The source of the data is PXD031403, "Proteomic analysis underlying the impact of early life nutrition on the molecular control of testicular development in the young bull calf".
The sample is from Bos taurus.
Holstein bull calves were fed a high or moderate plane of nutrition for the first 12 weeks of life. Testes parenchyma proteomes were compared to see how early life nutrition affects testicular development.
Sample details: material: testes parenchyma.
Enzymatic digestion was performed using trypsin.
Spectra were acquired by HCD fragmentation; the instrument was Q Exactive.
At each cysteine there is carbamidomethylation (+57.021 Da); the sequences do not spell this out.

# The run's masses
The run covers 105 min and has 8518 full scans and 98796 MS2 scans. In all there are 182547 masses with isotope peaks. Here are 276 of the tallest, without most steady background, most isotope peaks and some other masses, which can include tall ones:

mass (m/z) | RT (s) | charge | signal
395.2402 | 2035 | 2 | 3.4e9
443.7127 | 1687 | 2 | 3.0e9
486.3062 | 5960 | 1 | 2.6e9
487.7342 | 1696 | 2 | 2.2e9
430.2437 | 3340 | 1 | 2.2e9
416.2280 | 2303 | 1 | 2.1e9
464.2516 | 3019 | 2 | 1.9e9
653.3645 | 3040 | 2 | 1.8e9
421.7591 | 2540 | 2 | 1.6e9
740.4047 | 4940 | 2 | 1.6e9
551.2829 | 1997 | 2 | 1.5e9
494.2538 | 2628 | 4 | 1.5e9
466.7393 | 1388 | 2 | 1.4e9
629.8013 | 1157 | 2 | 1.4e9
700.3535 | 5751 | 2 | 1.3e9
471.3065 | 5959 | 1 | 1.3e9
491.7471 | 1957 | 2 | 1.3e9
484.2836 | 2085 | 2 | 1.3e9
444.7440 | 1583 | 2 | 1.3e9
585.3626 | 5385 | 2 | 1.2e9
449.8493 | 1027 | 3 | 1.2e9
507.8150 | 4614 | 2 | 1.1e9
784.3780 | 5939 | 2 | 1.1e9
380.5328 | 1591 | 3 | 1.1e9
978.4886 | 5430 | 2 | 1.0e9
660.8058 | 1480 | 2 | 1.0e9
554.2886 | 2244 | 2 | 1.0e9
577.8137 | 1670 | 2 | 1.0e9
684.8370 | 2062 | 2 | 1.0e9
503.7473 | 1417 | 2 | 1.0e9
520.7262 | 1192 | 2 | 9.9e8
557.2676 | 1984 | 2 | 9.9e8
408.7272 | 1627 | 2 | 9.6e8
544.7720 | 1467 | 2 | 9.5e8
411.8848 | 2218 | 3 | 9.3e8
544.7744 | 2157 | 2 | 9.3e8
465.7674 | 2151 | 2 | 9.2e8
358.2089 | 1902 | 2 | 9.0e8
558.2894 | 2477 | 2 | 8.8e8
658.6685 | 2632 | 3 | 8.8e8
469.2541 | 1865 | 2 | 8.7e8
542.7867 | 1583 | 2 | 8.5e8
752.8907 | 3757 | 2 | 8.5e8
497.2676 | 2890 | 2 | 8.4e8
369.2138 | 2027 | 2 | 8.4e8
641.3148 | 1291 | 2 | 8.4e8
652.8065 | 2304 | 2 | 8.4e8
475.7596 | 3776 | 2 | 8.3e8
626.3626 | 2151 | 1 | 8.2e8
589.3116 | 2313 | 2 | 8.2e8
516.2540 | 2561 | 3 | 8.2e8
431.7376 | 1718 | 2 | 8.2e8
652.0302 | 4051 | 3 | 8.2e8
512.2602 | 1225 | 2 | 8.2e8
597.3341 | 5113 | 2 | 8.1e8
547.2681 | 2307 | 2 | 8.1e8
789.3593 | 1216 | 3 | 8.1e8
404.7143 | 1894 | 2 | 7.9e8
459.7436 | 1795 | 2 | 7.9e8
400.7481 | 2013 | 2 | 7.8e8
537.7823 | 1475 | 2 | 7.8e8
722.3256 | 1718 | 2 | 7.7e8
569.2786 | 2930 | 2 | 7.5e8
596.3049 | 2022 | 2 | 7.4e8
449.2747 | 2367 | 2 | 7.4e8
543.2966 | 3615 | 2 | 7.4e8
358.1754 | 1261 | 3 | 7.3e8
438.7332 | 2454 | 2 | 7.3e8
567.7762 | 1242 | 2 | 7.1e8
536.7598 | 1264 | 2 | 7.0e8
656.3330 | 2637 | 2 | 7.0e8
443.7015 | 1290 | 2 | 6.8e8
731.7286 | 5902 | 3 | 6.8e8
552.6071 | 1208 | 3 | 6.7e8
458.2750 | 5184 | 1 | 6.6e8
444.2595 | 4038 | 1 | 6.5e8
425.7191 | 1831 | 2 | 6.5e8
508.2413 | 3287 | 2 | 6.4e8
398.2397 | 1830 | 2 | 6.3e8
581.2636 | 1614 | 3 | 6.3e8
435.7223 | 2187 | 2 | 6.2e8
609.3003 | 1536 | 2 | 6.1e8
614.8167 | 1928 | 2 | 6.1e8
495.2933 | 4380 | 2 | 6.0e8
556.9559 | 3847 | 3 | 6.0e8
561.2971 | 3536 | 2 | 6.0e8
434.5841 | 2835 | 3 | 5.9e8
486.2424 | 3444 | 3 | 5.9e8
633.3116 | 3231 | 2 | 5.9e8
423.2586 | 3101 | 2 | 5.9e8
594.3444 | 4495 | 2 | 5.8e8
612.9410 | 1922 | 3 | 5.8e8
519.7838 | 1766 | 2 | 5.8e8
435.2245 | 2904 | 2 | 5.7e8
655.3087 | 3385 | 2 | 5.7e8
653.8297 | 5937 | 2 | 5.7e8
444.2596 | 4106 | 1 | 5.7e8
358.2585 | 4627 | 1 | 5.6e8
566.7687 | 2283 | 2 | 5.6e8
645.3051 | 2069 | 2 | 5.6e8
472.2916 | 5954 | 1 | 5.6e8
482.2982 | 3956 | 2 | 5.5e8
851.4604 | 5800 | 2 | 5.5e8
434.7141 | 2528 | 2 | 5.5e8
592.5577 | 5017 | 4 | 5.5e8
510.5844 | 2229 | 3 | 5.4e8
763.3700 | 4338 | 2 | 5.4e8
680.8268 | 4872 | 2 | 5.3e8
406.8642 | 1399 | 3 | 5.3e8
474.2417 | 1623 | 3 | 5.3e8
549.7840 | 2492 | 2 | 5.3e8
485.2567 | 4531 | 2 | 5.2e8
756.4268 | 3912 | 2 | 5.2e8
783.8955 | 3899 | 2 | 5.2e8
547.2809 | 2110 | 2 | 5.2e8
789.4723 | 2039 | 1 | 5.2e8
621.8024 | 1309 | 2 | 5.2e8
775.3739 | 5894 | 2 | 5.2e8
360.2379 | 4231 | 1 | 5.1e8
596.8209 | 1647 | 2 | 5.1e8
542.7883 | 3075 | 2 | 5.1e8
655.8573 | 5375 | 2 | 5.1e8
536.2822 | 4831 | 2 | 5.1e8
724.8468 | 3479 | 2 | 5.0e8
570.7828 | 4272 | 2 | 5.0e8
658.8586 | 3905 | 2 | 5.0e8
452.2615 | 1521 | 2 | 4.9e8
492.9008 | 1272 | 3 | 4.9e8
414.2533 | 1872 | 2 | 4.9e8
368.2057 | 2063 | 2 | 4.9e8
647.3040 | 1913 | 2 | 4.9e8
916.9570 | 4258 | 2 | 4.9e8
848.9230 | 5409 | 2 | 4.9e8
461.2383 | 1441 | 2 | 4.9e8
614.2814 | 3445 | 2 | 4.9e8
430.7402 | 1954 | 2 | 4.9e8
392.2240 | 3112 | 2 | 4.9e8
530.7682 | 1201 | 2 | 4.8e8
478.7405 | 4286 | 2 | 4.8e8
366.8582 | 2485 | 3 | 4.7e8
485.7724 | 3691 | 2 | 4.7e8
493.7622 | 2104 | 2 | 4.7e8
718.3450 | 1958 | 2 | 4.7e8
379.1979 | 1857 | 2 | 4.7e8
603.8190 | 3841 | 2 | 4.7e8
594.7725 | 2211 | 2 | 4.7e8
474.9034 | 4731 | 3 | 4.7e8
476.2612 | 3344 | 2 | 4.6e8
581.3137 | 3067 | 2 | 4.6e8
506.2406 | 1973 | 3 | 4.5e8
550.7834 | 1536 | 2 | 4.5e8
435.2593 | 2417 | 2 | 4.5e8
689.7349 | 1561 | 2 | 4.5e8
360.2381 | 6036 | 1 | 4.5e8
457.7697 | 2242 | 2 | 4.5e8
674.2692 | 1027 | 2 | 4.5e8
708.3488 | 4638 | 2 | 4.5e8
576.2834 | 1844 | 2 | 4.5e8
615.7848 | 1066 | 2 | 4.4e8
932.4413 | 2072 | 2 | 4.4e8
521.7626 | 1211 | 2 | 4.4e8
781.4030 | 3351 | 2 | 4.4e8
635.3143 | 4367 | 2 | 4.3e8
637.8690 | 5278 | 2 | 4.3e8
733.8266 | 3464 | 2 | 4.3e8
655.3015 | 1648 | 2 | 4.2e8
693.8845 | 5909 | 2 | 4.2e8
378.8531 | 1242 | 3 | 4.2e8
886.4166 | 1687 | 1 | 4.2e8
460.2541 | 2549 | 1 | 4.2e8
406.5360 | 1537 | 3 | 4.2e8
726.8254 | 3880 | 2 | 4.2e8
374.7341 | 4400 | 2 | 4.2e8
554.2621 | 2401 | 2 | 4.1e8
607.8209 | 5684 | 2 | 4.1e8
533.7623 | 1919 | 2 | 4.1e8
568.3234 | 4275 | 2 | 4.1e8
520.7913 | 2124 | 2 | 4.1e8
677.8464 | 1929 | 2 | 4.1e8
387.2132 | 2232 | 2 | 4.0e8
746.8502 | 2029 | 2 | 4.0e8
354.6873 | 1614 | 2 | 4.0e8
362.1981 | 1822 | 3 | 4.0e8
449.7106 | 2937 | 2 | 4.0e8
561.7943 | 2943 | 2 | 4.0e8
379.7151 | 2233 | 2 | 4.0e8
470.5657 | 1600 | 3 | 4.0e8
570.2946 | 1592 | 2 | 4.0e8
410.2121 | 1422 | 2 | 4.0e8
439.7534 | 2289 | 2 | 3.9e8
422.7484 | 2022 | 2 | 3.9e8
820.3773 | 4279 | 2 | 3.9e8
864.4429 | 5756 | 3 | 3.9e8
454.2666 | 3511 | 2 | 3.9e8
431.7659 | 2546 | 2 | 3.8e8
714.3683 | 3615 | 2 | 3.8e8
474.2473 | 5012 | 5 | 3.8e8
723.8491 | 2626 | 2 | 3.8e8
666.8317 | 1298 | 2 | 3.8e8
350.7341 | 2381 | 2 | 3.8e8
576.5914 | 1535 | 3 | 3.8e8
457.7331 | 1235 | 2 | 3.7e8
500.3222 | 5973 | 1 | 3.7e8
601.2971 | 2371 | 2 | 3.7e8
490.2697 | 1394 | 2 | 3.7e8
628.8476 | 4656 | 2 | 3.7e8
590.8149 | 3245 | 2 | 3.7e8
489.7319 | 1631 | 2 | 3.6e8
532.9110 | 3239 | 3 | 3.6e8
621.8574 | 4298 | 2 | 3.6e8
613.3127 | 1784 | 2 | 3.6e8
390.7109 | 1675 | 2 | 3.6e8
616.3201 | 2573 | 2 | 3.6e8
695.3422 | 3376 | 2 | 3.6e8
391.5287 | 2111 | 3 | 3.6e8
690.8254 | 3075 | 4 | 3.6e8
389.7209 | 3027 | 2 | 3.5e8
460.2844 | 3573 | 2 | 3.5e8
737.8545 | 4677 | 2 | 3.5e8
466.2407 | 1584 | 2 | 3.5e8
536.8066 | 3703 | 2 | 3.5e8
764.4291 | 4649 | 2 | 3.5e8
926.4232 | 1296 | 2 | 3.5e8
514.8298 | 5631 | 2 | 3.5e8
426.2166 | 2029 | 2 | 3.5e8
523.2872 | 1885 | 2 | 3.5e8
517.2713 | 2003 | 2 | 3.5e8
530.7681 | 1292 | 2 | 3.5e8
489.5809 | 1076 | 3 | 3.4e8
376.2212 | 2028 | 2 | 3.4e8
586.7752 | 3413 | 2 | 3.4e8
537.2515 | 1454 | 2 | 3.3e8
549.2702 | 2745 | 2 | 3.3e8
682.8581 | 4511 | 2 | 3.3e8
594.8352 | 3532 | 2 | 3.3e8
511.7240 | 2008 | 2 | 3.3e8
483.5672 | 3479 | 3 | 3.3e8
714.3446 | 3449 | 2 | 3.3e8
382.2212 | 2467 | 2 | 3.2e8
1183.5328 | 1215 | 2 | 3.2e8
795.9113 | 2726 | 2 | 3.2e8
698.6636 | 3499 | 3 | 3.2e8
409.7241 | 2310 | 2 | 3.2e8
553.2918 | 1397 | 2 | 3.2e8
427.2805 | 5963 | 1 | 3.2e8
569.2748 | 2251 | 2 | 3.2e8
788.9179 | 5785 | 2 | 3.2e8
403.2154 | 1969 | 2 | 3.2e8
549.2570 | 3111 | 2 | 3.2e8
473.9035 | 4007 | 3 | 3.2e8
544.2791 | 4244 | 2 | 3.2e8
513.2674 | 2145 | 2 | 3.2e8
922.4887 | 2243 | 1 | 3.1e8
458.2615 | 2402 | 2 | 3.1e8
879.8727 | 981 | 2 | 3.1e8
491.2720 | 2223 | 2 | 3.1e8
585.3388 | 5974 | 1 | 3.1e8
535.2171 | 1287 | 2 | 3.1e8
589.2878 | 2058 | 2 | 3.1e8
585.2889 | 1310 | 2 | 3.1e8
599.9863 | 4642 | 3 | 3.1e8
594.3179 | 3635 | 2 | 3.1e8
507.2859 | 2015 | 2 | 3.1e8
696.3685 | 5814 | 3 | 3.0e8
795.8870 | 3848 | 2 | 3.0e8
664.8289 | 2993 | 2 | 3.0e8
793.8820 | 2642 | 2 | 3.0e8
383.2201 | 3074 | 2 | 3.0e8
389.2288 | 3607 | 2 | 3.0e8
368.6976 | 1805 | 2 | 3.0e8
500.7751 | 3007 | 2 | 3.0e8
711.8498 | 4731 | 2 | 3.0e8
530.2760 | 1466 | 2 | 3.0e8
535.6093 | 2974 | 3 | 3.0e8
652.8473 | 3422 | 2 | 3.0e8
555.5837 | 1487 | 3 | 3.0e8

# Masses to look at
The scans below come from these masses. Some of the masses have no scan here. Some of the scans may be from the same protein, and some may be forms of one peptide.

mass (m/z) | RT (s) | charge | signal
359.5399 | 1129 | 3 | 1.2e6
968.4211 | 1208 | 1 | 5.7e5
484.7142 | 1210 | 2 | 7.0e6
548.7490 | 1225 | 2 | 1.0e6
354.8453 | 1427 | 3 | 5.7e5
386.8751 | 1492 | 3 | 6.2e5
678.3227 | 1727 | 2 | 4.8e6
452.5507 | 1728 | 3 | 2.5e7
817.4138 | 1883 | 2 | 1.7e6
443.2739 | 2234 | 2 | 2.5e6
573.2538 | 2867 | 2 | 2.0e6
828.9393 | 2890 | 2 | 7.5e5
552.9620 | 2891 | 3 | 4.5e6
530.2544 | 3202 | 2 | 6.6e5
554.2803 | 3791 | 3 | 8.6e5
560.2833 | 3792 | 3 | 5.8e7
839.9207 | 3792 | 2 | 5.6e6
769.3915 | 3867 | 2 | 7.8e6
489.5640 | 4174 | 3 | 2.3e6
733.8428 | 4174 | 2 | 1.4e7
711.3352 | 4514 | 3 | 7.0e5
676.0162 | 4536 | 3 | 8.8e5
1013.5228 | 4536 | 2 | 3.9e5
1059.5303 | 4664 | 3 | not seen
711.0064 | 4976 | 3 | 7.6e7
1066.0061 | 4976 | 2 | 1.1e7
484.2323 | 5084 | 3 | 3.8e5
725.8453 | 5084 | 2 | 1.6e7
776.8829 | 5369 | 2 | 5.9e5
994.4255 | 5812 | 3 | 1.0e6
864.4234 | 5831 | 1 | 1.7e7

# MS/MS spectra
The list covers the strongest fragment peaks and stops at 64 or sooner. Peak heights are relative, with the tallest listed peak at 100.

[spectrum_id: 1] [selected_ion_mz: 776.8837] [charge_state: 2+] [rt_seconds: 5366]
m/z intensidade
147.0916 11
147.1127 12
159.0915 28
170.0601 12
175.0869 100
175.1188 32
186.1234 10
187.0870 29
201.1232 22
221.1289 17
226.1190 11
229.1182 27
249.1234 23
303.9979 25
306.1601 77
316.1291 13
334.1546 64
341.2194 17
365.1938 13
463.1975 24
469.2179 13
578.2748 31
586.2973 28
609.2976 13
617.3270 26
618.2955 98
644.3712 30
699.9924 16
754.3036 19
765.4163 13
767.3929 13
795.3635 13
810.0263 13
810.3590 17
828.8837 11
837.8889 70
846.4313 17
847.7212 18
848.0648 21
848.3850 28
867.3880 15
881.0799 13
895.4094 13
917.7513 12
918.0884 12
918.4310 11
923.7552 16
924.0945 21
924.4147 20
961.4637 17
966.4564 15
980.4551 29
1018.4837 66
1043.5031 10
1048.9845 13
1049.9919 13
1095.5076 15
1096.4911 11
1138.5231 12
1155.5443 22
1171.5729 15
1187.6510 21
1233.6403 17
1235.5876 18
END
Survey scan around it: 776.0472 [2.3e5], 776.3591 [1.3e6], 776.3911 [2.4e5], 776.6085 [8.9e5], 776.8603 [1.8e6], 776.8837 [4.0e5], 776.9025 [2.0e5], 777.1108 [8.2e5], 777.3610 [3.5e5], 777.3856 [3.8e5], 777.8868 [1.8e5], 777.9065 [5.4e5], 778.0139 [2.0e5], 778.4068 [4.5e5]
Annotated peaks: y1 at 175.1188; y3 at 469.2179; y6 at 767.3929; y10 at 1138.5231; y11 at 1235.5876; y11 2+ at 618.2955; y11-CH4SO 2+ at 586.2973; y11-H2O 2+ at 609.2976
Hits:
1) LGFPGAQDLANM(ox)FR: probable

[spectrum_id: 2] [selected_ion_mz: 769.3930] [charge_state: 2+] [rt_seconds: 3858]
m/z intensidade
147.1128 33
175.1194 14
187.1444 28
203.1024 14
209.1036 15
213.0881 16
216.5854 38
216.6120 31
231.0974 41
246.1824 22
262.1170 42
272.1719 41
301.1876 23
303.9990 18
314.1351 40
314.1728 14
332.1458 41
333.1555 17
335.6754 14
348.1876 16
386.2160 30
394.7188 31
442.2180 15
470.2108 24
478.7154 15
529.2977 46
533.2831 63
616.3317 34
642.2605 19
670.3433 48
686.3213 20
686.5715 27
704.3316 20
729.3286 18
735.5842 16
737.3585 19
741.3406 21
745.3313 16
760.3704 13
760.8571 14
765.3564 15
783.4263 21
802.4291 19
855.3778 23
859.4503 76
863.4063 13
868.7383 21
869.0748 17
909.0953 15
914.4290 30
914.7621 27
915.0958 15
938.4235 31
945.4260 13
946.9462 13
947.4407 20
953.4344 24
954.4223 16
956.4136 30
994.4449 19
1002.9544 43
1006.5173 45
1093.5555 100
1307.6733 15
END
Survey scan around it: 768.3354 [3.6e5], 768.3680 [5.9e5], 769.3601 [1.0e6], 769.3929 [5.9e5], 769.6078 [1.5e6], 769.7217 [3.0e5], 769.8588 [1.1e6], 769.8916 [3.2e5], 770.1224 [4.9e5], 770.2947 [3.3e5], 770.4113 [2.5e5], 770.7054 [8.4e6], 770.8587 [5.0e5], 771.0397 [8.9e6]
Annotated peaks: y1 at 147.1128; y2 at 246.1824; y5 at 529.2977; y6 at 616.3317; y8 at 802.4291; y9 at 859.4503; y10 at 1006.5173; y11 at 1093.5555; y13 at 1307.6733; b2 at 231.0974; b3 at 332.1458; b2-H2O at 213.0881; b3-H2O at 314.1351; a2 at 203.1024
Hits:
1) TETISFGSVSPGEVK: secure

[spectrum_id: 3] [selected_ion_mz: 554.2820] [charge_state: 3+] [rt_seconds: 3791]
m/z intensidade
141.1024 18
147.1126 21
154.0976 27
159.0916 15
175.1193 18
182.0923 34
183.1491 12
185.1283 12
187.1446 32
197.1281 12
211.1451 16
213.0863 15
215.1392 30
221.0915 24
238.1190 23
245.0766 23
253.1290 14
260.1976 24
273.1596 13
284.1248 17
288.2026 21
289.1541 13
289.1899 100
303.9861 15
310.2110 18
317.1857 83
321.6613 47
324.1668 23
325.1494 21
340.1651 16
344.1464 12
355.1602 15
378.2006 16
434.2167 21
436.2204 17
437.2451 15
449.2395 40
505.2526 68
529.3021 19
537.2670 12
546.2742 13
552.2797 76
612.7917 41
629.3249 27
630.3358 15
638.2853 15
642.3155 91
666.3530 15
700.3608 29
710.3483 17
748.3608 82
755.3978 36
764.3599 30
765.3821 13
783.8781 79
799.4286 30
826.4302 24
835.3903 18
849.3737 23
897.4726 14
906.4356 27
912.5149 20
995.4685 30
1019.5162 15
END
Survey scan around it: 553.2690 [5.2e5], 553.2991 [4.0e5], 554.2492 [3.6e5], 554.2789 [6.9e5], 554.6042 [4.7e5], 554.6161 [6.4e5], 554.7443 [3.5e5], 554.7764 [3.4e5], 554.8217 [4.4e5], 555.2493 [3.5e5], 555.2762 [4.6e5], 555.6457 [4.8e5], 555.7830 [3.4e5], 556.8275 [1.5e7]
Annotated peaks: y1 at 175.1193; y3 at 434.2167; y4 at 505.2526; y4 2+ at 253.1290; y5 at 642.3155; y5 2+ at 321.6613; y6 at 755.3978; y6 2+ at 378.2006; y7 at 826.4302; y8 at 897.4726; y8 2+ at 449.2395; y10 2+ at 546.2742; b8 at 764.3599; b9 at 835.3903; b10 at 906.4356; b11 at 1019.5162; y10-H2O 2+ at 537.2670; b2-H2O at 182.0923; b4-H2O at 324.1668; b4-NH3 at 325.1494; b5-H2O at 437.2451; b6-H2O at 552.2797
Hits:
1) QAAAIDPD(-h2o)AALHAVCR: favoured

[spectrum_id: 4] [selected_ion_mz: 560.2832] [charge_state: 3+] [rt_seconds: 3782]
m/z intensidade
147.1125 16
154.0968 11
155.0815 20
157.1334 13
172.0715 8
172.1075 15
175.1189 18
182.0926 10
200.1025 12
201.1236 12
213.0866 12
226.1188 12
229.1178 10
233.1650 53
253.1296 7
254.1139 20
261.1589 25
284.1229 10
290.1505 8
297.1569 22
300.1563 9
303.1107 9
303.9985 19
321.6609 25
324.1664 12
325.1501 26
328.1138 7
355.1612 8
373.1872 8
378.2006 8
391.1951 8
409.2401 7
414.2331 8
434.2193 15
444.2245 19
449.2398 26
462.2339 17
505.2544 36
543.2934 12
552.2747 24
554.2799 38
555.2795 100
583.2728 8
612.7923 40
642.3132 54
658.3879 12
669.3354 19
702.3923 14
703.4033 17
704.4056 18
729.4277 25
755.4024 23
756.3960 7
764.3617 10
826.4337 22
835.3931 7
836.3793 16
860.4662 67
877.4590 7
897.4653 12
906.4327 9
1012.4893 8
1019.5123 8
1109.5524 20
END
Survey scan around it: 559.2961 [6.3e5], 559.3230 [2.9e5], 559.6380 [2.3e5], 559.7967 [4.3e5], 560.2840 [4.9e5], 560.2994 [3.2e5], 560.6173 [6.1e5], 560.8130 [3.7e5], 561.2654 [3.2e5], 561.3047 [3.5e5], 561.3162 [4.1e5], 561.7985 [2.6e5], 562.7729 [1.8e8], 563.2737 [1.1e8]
Annotated peaks: y1 at 175.1189; y3 at 434.2193; y4 at 505.2544; y4 2+ at 253.1296; y5 at 642.3132; y5 2+ at 321.6609; y6 at 755.4024; y6 2+ at 378.2006; y7 at 826.4337; y8 at 897.4653; y8 2+ at 449.2398; y9 at 1012.4893; y10 at 1109.5524; y10 2+ at 555.2795; y11 2+ at 612.7923; y12 2+ at 669.3354; b2 at 200.1025; b2-H2O at 182.0926; b3-NH3 at 254.1139; b4-H2O at 324.1664; b4-NH3 at 325.1501; b6-H2O at 552.2747; b8-H2O at 764.3617; b9-H2O at 835.3931; b9-NH3 at 836.3793; b10-H2O at 906.4327; b11-H2O at 1019.5123; a2 at 172.1075; p-H2O 3+ at 554.2799; int. ID-CO at 201.1236; int. DP at 213.0866; int. ID at 229.1178; int. PDA at 284.1229; int. AID at 300.1563; int. DPD at 328.1138; int. PDAA at 355.1612
Hits:
1) QAAAIDPDAALHAVCR: secure

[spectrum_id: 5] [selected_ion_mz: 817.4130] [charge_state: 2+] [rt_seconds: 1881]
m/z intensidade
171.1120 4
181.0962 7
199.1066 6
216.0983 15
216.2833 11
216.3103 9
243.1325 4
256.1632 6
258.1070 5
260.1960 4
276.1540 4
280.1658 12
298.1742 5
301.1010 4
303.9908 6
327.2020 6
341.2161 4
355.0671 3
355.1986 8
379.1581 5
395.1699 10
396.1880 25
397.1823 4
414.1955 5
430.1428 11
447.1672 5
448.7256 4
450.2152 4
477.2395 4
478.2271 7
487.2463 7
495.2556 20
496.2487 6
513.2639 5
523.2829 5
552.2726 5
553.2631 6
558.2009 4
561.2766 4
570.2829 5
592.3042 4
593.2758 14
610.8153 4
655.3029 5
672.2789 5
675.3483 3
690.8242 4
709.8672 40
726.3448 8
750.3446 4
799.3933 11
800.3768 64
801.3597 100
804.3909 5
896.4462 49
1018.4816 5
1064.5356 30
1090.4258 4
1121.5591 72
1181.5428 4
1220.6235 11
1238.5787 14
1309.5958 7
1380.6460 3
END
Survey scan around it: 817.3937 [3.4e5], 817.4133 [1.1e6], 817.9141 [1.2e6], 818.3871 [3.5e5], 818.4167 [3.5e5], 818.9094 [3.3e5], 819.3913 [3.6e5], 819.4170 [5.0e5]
Annotated peaks: y5 at 487.2463; y8 at 799.3933; y9 at 896.4462; y9 2+ at 448.7256; y11 at 1064.5356; y12 at 1121.5591; y12 2+ at 561.2766; y13 at 1220.6235; y13 2+ at 610.8153; y15 2+ at 709.8672; b2 at 216.0983; b4 at 414.1955; b5 at 513.2639; b6 at 570.2829; b4-H2O at 396.1880; b5-H2O at 495.2556; b6-H2O at 552.2726; b6-NH3 at 553.2631; int. PT-CO at 171.1120; int. PT-H2O at 181.0962; int. PT at 199.1066; int. PTV-H2O at 280.1658; int. PTV at 298.1742; int. PTVG at 355.1986; int. PTVGPA at 523.2829
Hits:
1) TNPTVGPAPPSQGPADK: probable

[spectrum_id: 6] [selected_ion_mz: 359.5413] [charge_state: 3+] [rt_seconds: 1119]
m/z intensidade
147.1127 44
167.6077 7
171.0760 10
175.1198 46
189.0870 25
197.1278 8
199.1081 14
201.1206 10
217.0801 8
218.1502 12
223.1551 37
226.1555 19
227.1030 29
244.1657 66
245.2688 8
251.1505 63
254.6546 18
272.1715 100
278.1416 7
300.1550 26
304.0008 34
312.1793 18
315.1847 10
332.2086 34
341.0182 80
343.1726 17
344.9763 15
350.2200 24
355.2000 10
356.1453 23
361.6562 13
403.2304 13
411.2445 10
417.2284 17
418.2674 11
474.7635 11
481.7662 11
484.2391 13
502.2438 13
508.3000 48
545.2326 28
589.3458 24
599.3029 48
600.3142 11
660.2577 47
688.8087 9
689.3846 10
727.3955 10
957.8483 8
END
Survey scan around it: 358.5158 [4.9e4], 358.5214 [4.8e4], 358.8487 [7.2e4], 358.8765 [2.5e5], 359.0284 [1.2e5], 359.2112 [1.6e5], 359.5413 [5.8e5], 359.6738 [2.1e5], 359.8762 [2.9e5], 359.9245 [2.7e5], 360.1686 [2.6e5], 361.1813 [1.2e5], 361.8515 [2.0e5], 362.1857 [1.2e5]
Annotated peaks: y1 at 147.1127; y2 at 244.1657; y5 at 599.3029; y5 2+ at 300.1550; y6 at 727.3955; b2 at 251.1505; b3 at 350.2200; b7 2+ at 417.2284; y2-H2O at 226.1555; y3-H2O at 355.2000; y4-H2O at 484.2391; b3-H2O at 332.2086; a2 at 223.1551; int. PEE at 356.1453
Hits:
1) HLVKPEEPK: secure

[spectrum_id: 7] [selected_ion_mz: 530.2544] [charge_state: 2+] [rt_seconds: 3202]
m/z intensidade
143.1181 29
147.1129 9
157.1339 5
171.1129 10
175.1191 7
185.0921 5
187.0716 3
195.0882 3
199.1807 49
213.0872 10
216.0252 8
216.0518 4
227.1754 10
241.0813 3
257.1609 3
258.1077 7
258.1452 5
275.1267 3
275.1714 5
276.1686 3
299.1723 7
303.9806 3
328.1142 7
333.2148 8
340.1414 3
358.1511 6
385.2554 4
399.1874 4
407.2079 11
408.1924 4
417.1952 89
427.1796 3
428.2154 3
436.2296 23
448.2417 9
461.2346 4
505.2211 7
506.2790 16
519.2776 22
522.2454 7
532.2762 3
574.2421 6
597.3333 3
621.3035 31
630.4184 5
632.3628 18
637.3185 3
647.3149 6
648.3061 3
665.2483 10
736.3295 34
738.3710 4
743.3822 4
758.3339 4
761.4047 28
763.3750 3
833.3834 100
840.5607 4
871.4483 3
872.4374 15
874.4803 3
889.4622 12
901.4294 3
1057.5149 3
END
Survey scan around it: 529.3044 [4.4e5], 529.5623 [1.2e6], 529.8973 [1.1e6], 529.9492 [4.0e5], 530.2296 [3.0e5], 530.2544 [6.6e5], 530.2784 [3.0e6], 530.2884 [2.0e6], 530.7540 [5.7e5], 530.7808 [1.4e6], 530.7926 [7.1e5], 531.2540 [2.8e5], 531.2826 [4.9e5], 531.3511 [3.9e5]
Annotated peaks: y1 at 147.1129; y5 at 637.3185; y6 at 738.3710; y7 at 901.4294
Hits:
1) GTYTFDIDK: probable
Probable second peptide in the scan: GLQEIADSVK, 2+, precursor 530.29. Ions: b2 at 171.1129; b3 at 299.1723; y3 at 333.2148; b4 at 428.2154; y4 at 448.2417; y5 at 519.2776; y6 at 632.3628; y7 at 761.4047; y8 at 889.4622

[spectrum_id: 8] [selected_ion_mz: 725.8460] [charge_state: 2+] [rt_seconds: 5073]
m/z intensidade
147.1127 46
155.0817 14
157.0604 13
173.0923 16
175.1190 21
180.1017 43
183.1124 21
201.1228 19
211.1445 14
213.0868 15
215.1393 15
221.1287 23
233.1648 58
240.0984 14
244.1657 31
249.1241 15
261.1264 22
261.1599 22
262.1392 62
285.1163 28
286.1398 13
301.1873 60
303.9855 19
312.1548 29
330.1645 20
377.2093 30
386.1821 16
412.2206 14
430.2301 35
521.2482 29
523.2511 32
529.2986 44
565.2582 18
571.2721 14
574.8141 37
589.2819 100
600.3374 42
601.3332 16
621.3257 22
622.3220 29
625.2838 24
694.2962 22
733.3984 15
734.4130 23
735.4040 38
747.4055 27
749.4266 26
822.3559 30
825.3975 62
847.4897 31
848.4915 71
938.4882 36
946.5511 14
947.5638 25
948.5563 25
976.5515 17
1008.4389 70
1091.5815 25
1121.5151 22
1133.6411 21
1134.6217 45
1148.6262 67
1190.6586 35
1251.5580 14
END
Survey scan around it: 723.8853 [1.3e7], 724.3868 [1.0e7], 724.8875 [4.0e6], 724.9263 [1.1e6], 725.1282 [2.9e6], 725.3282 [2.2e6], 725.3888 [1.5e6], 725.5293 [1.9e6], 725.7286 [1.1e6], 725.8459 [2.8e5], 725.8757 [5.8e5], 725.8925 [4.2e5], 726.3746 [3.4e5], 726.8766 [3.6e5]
Annotated peaks: y1 at 175.1190; y4 at 565.2582; y5 at 694.2962; y6 at 822.3559; y7 at 1008.4389; y8 at 1121.5151; b2 at 201.1228; b3 at 330.1645; b2-H2O at 183.1124; b3-H2O at 312.1548
Hits:
1) VTEIWQEMMQR: probable
Probable second peptide in the scan: LM(ox)VDQVFTQVVR, 2+, precursor 725.89. Ions: b2 at 261.1264; y6 at 749.4266; y7 at 848.4915; y8 at 976.5515; y9 at 1091.5815

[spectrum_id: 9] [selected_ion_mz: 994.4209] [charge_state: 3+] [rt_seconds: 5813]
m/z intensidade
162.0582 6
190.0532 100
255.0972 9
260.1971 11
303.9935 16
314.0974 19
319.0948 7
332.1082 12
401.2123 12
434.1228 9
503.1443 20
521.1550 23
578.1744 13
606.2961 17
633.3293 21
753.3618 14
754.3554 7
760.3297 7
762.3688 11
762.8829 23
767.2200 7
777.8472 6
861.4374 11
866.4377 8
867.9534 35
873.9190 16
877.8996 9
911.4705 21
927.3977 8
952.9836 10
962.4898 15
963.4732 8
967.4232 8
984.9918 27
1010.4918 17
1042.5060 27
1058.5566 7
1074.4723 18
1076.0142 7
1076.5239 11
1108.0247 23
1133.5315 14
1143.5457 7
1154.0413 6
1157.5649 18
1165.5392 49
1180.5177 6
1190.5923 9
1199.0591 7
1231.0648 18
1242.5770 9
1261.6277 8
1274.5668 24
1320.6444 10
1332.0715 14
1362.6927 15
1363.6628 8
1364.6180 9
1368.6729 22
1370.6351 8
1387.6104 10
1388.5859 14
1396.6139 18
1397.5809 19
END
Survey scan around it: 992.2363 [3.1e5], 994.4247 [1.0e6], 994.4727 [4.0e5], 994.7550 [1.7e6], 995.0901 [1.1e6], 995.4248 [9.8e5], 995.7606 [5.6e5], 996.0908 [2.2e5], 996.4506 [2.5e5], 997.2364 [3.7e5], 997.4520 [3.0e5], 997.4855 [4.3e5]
Annotated peaks: y2 at 260.1971; y5 at 606.2961; y6 at 753.3618; y7 at 866.4377; y9 at 1143.5457; y11 at 1368.6729; y12 2+ at 762.8829; y14 2+ at 867.9534; y15 2+ at 911.4705; y16 2+ at 984.9918; y17 2+ at 1042.5060; y18 2+ at 1108.0247; y19 2+ at 1165.5392; y20 2+ at 1231.0648; y21 2+ at 1274.5668; y22 2+ at 1332.0715; y23 2+ at 1396.6139; b1 at 190.0532; b2 at 319.0948; b3 at 434.1228; b4 at 521.1550; b6 at 767.2200; y16-CH4SO 2+ at 952.9836; y19-CH4SO 2+ at 1133.5315; y20-CH4SO 2+ at 1199.0591; y21-CH4SO 2+ at 1242.5770; y23-H2O 2+ at 1387.6104; b2-CH4SO at 255.0972; b4-H2O at 503.1443; a1 at 162.0582; int. EDS-H2O at 314.0974; int. EDS at 332.1082
Hits:
1) (ac)-M(ox)EDSMDMDM(ox)SPLRPQNYLFGCELK: secure

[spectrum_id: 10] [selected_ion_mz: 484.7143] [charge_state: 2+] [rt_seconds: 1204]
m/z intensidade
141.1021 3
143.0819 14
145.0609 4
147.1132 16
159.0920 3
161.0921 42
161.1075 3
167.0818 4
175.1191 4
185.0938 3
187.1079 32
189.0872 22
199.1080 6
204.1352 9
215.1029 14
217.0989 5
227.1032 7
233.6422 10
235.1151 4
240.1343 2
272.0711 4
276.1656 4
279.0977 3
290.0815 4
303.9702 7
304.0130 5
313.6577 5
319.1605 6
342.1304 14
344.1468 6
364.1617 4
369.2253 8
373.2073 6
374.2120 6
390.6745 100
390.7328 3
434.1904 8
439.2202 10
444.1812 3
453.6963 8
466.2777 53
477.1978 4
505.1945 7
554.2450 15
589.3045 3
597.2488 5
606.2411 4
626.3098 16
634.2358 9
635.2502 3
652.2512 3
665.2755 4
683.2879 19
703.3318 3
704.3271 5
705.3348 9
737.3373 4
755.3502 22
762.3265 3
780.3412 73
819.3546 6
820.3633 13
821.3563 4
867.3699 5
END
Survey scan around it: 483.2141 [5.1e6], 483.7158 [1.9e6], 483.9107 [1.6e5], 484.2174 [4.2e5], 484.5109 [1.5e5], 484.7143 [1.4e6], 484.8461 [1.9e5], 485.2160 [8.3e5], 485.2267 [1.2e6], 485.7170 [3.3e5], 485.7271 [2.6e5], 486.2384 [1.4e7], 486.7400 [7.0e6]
Annotated peaks: y1 at 147.1132; y3 at 439.2202; y4 at 554.2450; y5 at 683.2879; y6 at 780.3412; y6 2+ at 390.6745; y7 at 867.3699; y7 2+ at 434.1904; b2 at 189.0872; y5-H2O at 665.2755; y6-H2O at 762.3265; a2 at 161.0921; int. SP-H2O at 167.0818; int. SP at 185.0938; int. PE-CO at 199.1080; int. PE at 227.1032; int. DY at 279.0977; int. PED at 342.1304; int. PEDY at 505.1945; int. PEDYE at 634.2358
Hits:
1) TSPEDYEK: secure
Probable second peptide in the scan: DVECPPPR, 2+, precursor 485.23. Ions: y1 at 175.1191; b2 at 215.1029; b3 at 344.1468; y3 at 369.2253; y4 at 466.2777; y5 at 626.3098; y6 at 755.3502

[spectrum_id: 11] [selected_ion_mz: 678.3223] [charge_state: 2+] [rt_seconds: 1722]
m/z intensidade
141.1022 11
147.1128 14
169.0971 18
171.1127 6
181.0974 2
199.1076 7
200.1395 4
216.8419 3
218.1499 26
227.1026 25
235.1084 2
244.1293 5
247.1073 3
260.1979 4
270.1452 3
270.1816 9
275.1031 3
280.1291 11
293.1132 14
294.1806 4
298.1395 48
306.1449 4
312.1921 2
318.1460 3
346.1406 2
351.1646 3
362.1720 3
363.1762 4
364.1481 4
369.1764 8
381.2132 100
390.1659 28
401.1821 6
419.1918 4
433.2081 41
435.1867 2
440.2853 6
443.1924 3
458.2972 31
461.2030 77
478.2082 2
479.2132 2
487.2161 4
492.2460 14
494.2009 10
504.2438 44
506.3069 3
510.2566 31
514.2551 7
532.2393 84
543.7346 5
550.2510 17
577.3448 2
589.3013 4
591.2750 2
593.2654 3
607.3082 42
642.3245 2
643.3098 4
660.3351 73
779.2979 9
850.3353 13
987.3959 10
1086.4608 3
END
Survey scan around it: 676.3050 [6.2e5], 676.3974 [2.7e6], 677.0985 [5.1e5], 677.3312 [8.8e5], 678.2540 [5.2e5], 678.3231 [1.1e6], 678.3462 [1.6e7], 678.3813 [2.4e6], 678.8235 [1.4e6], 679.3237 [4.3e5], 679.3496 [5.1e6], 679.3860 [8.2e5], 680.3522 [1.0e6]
Annotated peaks: y3 at 363.1762; y4 at 478.2082; y7 at 779.2979; y8 at 850.3353; y9 at 987.3959; y9 2+ at 494.2009; y10 at 1086.4608; y10 2+ at 543.7346; y11 2+ at 593.2654; b2 at 171.1127; b3 at 270.1816; b5 at 506.3069; b6 at 577.3448
Hits:
1) AVVVHAGEDDMGR: probable

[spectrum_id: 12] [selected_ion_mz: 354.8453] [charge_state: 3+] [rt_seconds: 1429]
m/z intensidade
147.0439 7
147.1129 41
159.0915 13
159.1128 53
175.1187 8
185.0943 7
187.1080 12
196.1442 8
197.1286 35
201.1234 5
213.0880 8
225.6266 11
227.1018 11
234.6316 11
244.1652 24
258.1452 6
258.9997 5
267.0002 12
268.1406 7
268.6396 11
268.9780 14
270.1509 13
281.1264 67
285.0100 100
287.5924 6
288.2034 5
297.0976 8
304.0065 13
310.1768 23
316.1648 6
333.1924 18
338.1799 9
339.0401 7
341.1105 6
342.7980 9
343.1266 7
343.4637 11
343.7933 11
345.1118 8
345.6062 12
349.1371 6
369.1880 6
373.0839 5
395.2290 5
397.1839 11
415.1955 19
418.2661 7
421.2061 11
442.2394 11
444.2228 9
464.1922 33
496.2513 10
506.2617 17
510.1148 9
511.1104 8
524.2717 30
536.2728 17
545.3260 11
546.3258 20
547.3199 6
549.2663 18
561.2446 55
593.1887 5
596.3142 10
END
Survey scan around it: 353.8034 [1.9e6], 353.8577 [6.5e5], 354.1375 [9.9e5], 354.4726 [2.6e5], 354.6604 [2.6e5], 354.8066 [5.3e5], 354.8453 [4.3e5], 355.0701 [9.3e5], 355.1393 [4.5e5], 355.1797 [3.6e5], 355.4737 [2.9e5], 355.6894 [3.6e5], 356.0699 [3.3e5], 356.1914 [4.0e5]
Annotated peaks: y1 at 147.1129; y2 at 333.1924; y4 at 549.2663; b3 at 415.1955; y2-NH3 at 316.1648; y3-H2O at 444.2228; b2-H2O at 268.1406; b3-H2O at 397.1839; b4-H2O at 496.2513; Imm-W at 159.0915
Hits:
1) EREVSEWK: probable

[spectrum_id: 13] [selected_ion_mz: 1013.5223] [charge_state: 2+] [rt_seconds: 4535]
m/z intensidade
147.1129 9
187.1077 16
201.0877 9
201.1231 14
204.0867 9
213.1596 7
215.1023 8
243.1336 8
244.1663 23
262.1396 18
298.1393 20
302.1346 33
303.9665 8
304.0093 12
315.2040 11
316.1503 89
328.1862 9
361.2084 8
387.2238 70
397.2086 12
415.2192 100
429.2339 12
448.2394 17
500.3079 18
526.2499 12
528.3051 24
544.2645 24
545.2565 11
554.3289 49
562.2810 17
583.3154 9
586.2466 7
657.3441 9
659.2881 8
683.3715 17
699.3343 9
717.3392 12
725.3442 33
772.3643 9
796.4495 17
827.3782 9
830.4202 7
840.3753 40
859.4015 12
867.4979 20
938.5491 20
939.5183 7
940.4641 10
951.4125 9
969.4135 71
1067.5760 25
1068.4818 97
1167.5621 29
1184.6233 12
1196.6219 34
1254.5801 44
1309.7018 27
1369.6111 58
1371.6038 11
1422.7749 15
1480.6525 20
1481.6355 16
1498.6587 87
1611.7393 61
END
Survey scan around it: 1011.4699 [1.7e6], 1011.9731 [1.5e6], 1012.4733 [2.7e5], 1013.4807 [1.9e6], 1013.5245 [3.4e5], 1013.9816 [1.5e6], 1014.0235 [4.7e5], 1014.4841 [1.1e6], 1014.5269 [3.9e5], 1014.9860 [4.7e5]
Annotated peaks: y1 at 147.1129; y2 at 244.1663; y3 at 315.2040; y6 at 554.3289; y7 at 683.3715; y8 at 796.4495; y9 at 867.4979; y10 at 938.5491; y11 at 1067.5760; y12 at 1196.6219; y13 at 1309.7018; y14 at 1422.7749; b2 at 201.0877; b8 at 717.3392; b9 at 830.4202; b7-H2O at 586.2466; b8-H2O at 699.3343; int. EPA at 298.1393
Hits:
1) AEASSSALLEEAALEPAAAPK: secure
Probable second peptide in the scan: ISDVIEDSVVEDYNSVDK, 2+, precursor 1013.48. Ions: b2 at 201.1231; y2 at 262.1396; b3 at 316.1503; y3 at 361.2084; b4 at 415.2192; y4 at 448.2394; b5 at 528.3051; y5 at 562.2810; b6 at 657.3441; y6 at 725.3442; y7 at 840.3753; b8 at 859.4015; y8 at 969.4135; y9 at 1068.4818; y10 at 1167.5621; y11 at 1254.5801; y12 at 1369.6111; y13 at 1498.6587; y14 at 1611.7393

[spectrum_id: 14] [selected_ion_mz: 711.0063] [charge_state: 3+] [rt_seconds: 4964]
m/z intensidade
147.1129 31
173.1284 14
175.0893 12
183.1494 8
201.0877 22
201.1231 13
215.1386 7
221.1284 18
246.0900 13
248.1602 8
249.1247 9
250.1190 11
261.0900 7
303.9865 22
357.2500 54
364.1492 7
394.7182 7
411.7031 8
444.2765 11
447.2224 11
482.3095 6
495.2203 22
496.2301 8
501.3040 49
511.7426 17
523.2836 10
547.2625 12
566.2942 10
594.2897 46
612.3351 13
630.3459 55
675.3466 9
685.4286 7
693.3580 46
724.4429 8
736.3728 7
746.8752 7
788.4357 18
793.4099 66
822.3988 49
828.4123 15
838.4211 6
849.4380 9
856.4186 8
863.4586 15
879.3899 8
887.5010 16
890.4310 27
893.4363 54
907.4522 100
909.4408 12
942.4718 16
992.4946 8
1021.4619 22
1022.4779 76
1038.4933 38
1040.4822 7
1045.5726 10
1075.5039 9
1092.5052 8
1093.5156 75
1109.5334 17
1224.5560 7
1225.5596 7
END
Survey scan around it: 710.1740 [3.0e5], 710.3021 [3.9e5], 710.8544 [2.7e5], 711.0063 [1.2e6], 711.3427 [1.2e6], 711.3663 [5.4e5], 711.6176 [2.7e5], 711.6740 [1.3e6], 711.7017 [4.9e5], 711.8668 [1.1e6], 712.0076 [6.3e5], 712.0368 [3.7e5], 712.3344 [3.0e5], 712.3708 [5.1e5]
Annotated peaks: y1 at 147.1129; y3 at 357.2500; y5 at 501.3040; y6 at 630.3459; y7 at 793.4099; y8 at 907.4522; y9 at 1038.4933; y10 at 1109.5334; b4 at 495.2203; b5 at 594.2897; b6 at 693.3580; b7 at 822.3988; b7 2+ at 411.7031; b8 at 893.4363; b8 2+ at 447.2224; b9 at 1022.4779; b9 2+ at 511.7426; b10 at 1093.5156; b10 2+ at 547.2625; b11 at 1224.5560; y6-H2O at 612.3351; y8-NH3 at 890.4310; y9-NH3 at 1021.4619; y10-NH3 at 1092.5052; b6-H2O at 675.3466; b10-H2O at 1075.5039; a5 at 566.2942; int. EA at 201.0877; int. MN at 246.0900; b11 iso1 at 1225.5596
Hits:
1) DELHVVEAEAMNYEGSPIK: secure

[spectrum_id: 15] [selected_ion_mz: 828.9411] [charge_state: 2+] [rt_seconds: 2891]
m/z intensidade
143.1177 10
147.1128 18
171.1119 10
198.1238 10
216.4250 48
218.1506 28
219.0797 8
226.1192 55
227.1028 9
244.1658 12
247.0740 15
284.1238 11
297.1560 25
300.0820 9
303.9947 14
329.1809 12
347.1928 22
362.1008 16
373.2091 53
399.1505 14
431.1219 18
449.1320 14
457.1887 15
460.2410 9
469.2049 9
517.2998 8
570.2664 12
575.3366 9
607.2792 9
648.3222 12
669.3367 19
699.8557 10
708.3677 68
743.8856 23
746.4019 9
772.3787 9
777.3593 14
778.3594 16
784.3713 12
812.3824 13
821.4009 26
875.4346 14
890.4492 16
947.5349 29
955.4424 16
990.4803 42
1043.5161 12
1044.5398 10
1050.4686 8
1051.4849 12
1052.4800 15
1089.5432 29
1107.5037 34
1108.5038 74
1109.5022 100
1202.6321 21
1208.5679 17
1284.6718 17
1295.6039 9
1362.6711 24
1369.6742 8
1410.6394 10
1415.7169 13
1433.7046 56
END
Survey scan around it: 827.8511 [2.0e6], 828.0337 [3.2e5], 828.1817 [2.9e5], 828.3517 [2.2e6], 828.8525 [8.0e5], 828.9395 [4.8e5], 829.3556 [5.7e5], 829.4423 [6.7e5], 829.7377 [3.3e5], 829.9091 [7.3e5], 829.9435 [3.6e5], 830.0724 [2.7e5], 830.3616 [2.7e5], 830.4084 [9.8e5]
Annotated peaks: y1 at 147.1128; y3 at 373.2091; y8 at 947.5349; y12 at 1415.7169; y12 2+ at 708.3677; y13 2+ at 743.8856; b2 at 171.1119; b12 at 1284.6718; y12-NH3 2+ at 699.8557; a2 at 143.1177
Hits:
1) GLAPNQEPHLQVPEK: probable

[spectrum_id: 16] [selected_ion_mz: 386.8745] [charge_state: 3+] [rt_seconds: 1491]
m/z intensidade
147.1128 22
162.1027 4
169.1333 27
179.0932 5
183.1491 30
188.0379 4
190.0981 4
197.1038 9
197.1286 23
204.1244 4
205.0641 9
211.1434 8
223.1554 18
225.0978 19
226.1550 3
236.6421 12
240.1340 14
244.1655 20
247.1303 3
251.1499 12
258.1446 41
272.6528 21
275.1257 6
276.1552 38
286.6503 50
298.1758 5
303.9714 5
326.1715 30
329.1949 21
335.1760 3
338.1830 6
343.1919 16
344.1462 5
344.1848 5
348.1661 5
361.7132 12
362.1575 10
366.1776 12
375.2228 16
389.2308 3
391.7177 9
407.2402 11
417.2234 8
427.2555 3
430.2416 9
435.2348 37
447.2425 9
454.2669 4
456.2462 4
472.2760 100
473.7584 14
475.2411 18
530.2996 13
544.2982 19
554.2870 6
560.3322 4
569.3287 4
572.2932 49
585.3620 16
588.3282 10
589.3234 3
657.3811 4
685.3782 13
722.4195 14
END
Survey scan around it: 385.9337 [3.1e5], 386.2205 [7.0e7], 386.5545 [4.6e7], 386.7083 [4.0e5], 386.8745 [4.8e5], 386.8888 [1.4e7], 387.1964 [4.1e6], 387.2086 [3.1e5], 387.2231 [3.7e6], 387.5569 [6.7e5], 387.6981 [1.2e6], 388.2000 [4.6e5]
Annotated peaks: -
Hits: unknown

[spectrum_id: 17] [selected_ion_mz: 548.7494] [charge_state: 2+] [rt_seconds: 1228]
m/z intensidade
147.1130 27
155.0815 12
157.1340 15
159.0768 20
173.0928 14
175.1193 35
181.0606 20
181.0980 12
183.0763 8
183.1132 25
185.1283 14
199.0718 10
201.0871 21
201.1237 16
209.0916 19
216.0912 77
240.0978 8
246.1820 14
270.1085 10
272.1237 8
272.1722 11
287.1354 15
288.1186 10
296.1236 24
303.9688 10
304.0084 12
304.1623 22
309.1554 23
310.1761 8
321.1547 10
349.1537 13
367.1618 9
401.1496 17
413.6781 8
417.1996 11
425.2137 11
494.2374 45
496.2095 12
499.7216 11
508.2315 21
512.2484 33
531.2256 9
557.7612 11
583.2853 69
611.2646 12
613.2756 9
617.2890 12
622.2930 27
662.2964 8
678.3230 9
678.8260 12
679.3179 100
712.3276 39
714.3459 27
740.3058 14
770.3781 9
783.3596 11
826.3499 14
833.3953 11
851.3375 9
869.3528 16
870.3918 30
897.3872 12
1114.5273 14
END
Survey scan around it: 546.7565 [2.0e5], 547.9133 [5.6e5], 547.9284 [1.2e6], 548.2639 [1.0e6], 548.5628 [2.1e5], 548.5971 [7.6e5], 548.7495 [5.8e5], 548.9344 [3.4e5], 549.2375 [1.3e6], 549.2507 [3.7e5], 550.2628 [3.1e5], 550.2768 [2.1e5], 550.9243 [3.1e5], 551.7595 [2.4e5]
Annotated peaks: y1 at 175.1193; y3 at 425.2137; y4 at 512.2484; y5 at 583.2853; y6 at 712.3276; y7 at 783.3596; y8 at 870.3918; y2-NH3 at 321.1547; y4-H2O at 494.2374; b2-H2O at 209.0916; b3-H2O at 296.1236; b4-H2O at 367.1618; b5-H2O at 496.2095; int. SAE-H2O at 270.1085; int. SAE at 288.1186
Hits:
1) EPSAEASSYR: secure
Probable second peptide in the scan: EAAM(ox)GQGFDR, 2+, precursor 549.24. Ions: b2 at 201.0871; b3 at 272.1237; y5 at 622.2930; y6 at 679.3179; y7 at 826.3499; y8 at 897.3872

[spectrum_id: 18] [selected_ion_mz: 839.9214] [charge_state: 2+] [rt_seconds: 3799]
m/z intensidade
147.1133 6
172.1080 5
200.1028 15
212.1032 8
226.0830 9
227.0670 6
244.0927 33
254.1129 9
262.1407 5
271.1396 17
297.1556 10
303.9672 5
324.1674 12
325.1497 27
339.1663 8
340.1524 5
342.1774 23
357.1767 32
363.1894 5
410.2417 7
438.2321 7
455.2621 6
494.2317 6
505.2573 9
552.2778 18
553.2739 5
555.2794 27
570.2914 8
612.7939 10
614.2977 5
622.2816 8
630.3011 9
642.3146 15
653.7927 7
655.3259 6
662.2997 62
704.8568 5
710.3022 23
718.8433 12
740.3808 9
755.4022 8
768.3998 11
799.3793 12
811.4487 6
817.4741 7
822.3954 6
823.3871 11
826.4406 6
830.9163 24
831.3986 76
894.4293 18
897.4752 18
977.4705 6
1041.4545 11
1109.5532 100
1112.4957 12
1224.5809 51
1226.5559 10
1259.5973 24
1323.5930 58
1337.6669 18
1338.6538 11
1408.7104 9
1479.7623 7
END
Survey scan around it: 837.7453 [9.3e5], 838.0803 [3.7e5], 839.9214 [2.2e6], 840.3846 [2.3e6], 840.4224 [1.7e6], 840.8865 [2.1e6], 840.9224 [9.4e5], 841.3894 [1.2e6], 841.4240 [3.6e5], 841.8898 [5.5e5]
The same neutral mass as scan 4, in a different charge state and at about the same time. Recurring here: scan 4's y4, y5, y6, y7, y8, y10, y10 2+ and y11 2+.
Annotated peaks: y4 at 505.2573; y5 at 642.3146; y6 at 755.4022; y7 at 826.4406; y8 at 897.4752; y10 at 1109.5532; y10 2+ at 555.2794; y11 at 1224.5809; y11 2+ at 612.7939; y12 at 1337.6669; y13 at 1408.7104; y13 2+ at 704.8568; y14 at 1479.7623; y14 2+ at 740.3808; b2 at 200.1028; b3 at 271.1396; b4 at 342.1774; b5 at 455.2621; b6 at 570.2914; b3-NH3 at 254.1129; b4-H2O at 324.1674; b4-NH3 at 325.1497; b5-NH3 at 438.2321; b6-H2O at 552.2778; a2 at 172.1080; p-H2O 2+ at 830.9163; p-NH3 2+ at 831.3986
Hits:
1) QAAAIDPDAALHAVCR: secure

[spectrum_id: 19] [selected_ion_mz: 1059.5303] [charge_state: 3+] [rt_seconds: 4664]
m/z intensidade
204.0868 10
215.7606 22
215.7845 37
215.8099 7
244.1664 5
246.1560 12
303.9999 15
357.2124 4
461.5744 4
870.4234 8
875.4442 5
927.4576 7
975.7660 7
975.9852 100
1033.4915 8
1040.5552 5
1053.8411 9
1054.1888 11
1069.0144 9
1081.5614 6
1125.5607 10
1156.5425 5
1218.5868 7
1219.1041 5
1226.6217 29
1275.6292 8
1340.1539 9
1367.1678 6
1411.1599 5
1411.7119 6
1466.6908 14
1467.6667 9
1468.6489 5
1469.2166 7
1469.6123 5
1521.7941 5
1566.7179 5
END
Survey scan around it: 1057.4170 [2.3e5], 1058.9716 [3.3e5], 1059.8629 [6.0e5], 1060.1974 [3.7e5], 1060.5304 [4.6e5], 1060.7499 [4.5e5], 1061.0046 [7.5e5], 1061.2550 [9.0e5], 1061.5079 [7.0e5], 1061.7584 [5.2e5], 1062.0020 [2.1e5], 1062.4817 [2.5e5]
Annotated peaks: y2 at 246.1560; y17 2+ at 870.4234; y19 2+ at 975.9852; y20 2+ at 1033.4915; y21 2+ at 1069.0144; y22 2+ at 1125.5607; y23 2+ at 1218.5868; y24 2+ at 1275.6292; b3 at 357.2124; b8 at 927.4576; b9 at 1040.5552; b11 at 1226.6217; p-NH3 3+ at 1053.8411
Hits:
1) KIDAAQNWLADPNGGPEGEEQIRGALAEAR: probable

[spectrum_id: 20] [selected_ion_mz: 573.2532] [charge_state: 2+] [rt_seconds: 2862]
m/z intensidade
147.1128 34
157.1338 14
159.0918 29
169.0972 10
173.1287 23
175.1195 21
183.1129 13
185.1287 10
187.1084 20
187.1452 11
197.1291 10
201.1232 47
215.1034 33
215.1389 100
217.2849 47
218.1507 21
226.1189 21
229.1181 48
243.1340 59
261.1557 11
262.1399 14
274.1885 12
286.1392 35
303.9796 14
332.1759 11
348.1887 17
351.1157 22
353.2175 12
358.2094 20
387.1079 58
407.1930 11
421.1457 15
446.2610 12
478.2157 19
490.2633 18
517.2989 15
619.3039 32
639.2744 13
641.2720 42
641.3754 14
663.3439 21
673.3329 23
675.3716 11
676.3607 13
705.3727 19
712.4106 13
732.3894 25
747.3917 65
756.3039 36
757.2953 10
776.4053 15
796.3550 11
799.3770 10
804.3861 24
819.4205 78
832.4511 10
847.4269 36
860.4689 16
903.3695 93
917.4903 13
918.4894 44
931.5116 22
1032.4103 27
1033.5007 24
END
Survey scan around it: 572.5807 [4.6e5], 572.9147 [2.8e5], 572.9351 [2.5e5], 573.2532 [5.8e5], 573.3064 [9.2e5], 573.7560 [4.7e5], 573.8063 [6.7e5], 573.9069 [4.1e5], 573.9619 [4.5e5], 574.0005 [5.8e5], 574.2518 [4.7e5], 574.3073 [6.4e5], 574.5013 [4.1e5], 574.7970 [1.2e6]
Annotated peaks: y1 at 147.1128; y2 at 262.1399; y4 at 478.2157; y5 at 641.2720; y6 at 756.3039; y7 at 903.3695; y8 at 1032.4103; b2 at 243.1340; a2 at 215.1389
Hits:
1) LEFDYSEDK: secure

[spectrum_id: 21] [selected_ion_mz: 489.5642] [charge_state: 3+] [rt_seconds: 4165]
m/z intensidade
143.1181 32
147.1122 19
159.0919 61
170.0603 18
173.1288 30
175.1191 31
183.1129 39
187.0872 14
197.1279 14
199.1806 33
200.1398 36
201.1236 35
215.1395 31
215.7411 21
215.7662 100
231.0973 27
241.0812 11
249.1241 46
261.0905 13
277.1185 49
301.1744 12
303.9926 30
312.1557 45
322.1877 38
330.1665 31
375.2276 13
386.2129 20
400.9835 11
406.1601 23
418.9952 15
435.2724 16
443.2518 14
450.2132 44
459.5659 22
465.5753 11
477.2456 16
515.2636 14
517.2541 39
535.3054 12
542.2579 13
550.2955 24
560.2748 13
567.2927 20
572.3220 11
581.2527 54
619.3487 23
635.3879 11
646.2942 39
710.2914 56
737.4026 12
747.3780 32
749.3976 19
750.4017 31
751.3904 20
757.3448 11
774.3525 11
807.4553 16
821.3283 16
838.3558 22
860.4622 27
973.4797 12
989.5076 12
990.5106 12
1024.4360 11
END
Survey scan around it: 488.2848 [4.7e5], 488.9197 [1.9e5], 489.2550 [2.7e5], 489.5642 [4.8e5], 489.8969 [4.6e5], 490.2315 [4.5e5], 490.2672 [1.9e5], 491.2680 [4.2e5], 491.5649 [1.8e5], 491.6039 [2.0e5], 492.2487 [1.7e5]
Relative to scan 8, this peptide measures about 15.99 Da heavier. The peaks in common include scan 8's b2, b3 and y1. Shifted by that mass: scan 8's y4 to 581.2527, y5 to 710.2914, y6 to 838.3558, y7 to 1024.4360.
Annotated peaks: y1 at 175.1191; y3 at 450.2132; y4 at 581.2527; y5 at 710.2914; y6 at 838.3558; y7 at 1024.4360; b2 at 201.1236; b3 at 330.1665; b4 at 443.2518; y3-CH4SO at 386.2129; y4-CH4SO at 517.2541; y5-CH4SO at 646.2942; y6-CH4SO at 774.3525; y6-NH3 at 821.3283; b2-H2O at 183.1129; b3-H2O at 312.1557; a2 at 173.1288; Imm-W at 159.0919
Hits:
1) VTEIWQEMM(ox)QR: secure

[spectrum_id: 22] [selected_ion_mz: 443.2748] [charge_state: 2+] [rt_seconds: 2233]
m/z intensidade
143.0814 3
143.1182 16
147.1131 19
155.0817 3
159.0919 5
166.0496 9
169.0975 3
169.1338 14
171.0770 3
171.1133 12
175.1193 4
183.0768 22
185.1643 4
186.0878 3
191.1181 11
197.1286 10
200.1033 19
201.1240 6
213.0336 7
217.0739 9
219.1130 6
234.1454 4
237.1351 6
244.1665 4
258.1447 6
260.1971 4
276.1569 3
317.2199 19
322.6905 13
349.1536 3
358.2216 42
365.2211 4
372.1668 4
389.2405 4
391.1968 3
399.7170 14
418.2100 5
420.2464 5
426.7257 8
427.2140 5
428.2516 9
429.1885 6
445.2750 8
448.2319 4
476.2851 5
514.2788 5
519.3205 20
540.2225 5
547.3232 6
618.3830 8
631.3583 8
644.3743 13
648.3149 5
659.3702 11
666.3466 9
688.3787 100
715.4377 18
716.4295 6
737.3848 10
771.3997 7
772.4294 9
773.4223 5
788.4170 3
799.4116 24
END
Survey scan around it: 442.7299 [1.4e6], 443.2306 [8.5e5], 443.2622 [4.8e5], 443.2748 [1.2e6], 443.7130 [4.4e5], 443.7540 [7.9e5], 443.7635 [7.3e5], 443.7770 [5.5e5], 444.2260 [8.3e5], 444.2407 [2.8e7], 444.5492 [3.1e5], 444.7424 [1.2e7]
Annotated peaks: y1 at 147.1131; y2 at 234.1454; y4 at 420.2464; y5 at 519.3205; y6 at 618.3830; y7 at 715.4377; y7 2+ at 358.2216; b2 at 171.1133; a2 at 143.1182
Hits:
1) AVPVVSVSK: secure

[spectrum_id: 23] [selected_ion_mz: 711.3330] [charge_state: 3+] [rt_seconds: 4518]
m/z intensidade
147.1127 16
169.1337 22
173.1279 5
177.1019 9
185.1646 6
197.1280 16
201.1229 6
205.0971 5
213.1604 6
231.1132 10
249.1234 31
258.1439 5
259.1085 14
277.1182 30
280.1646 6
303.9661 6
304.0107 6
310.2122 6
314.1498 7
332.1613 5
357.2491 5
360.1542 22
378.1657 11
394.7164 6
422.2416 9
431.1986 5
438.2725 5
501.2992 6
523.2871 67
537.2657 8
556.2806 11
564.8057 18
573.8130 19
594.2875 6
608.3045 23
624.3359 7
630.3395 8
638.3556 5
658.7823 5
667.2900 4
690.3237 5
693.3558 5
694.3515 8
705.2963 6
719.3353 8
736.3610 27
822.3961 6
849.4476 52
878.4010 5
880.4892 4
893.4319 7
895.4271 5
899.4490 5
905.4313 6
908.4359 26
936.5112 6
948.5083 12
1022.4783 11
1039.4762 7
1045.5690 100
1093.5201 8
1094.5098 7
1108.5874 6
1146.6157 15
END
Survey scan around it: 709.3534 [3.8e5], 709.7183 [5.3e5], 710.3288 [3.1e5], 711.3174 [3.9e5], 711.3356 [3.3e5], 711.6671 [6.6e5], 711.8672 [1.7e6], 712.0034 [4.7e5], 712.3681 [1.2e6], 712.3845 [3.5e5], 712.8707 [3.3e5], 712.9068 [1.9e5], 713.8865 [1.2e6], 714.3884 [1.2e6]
Relative to scan 14, the neutral mass is about 0.98 Da heavier. Recurring here: scan 14's b7, b8, b9, b10, y1, y3, y5 and y6. Shifted by that mass: that scan's y8 to 908.4359, y9 to 1039.4762.
Annotated peaks: y1 at 147.1127; y3 at 357.2491; y5 at 501.2992; y6 at 630.3395; y8 at 908.4359; y9 at 1039.4762; b5 at 594.2875; b6 at 693.3558; b7 at 822.3961; b8 at 893.4319; b9 at 1022.4783; b10 at 1093.5201
Hits:
1) DELHVVEAEAMN(deam)YEGSPIK: probable

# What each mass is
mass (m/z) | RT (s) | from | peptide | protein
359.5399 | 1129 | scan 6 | HLVKPEEPK | MRPL48
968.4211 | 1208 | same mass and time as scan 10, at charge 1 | TSPEDYEK | NMRAL1
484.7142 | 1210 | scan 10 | TSPEDYEK | NMRAL1
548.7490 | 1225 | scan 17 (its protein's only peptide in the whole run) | EPSAEASSYR | NADK (rests on one peptide)
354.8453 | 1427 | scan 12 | EREVSEWK | TACC2
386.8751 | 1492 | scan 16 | unknown | -
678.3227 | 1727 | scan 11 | AVVVHAGEDDMGR | SOD3
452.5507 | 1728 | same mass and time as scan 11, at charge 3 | AVVVHAGEDDMGR | SOD3
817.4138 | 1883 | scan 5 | TNPTVGPAPPSQGPADK | SRGAP1
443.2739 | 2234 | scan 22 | AVPVVSVSK | KIT
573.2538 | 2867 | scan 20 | LEFDYSEDK | TACC2
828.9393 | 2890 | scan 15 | GLAPNQEPHLQVPEK | TACC2
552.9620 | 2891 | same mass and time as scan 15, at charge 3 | GLAPNQEPHLQVPEK | TACC2
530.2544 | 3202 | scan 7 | GTYTFDIDK | TACC2
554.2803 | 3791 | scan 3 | QAAAIDPD(-h2o)AALHAVCR (uncertain) | SOD3, if the peptide is right
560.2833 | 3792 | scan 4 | QAAAIDPDAALHAVCR | SOD3
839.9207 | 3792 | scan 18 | QAAAIDPDAALHAVCR | SOD3
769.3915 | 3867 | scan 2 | TETISFGSVSPGEVK | EPB41L3
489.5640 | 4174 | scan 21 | VTEIWQEMM(ox)QR | SOD3
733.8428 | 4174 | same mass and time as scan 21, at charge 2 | VTEIWQEMM(ox)QR | SOD3
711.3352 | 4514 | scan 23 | DELHVVEAEAMN(deam)YEGSPIK | NPM1
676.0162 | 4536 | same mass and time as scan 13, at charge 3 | AEASSSALLEEAALEPAAAPK | TACC2
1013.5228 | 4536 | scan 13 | AEASSSALLEEAALEPAAAPK | TACC2
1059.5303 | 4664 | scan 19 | KIDAAQNWLADPNGGPEGEEQIRGALAEAR | VCL
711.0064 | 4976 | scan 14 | DELHVVEAEAMNYEGSPIK | NPM1
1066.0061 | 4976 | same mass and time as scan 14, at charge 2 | DELHVVEAEAMNYEGSPIK | NPM1
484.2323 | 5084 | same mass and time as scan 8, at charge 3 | VTEIWQEMMQR | SOD3
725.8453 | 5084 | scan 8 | VTEIWQEMMQR | SOD3
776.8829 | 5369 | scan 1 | LGFPGAQDLANM(ox)FR | NMRAL1
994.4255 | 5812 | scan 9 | (ac)-M(ox)EDSMDMDM(ox)SPLRPQNYLFGCELK | NPM1
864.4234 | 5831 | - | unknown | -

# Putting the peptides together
- Scans 1 and 10: 2 peptides of NmrA-like family domain-containing protein 1 (NMRAL1, Q0VCN1). These scans cover residues 241-262 of its 299 residues.
- Scans 4, 8, 11, 18 and 21: 3 peptides of Superoxide dismutase [Cu-Zn] (SOD3, A0AAA9TFG3). These scans cover residues 97-123 and 236-248 of its 299 residues. Scan 3 may belong here too.
- Scans 7, 12, 13, 15 and 20: 5 peptides of Transforming acidic coiled-coil containing protein 2 (TACC2, A0A3Q1N9Q2). These scans cover residues 2118-2138, 2203-2211, 2271-2279, 2536-2550 and 2623-2630 of its 2809 residues.
- Scans 9, 14 and 23: 2 peptides of Nucleophosmin (NPM1, Q3T160). These scans cover residues 1-24 and 55-73 of its 294 residues.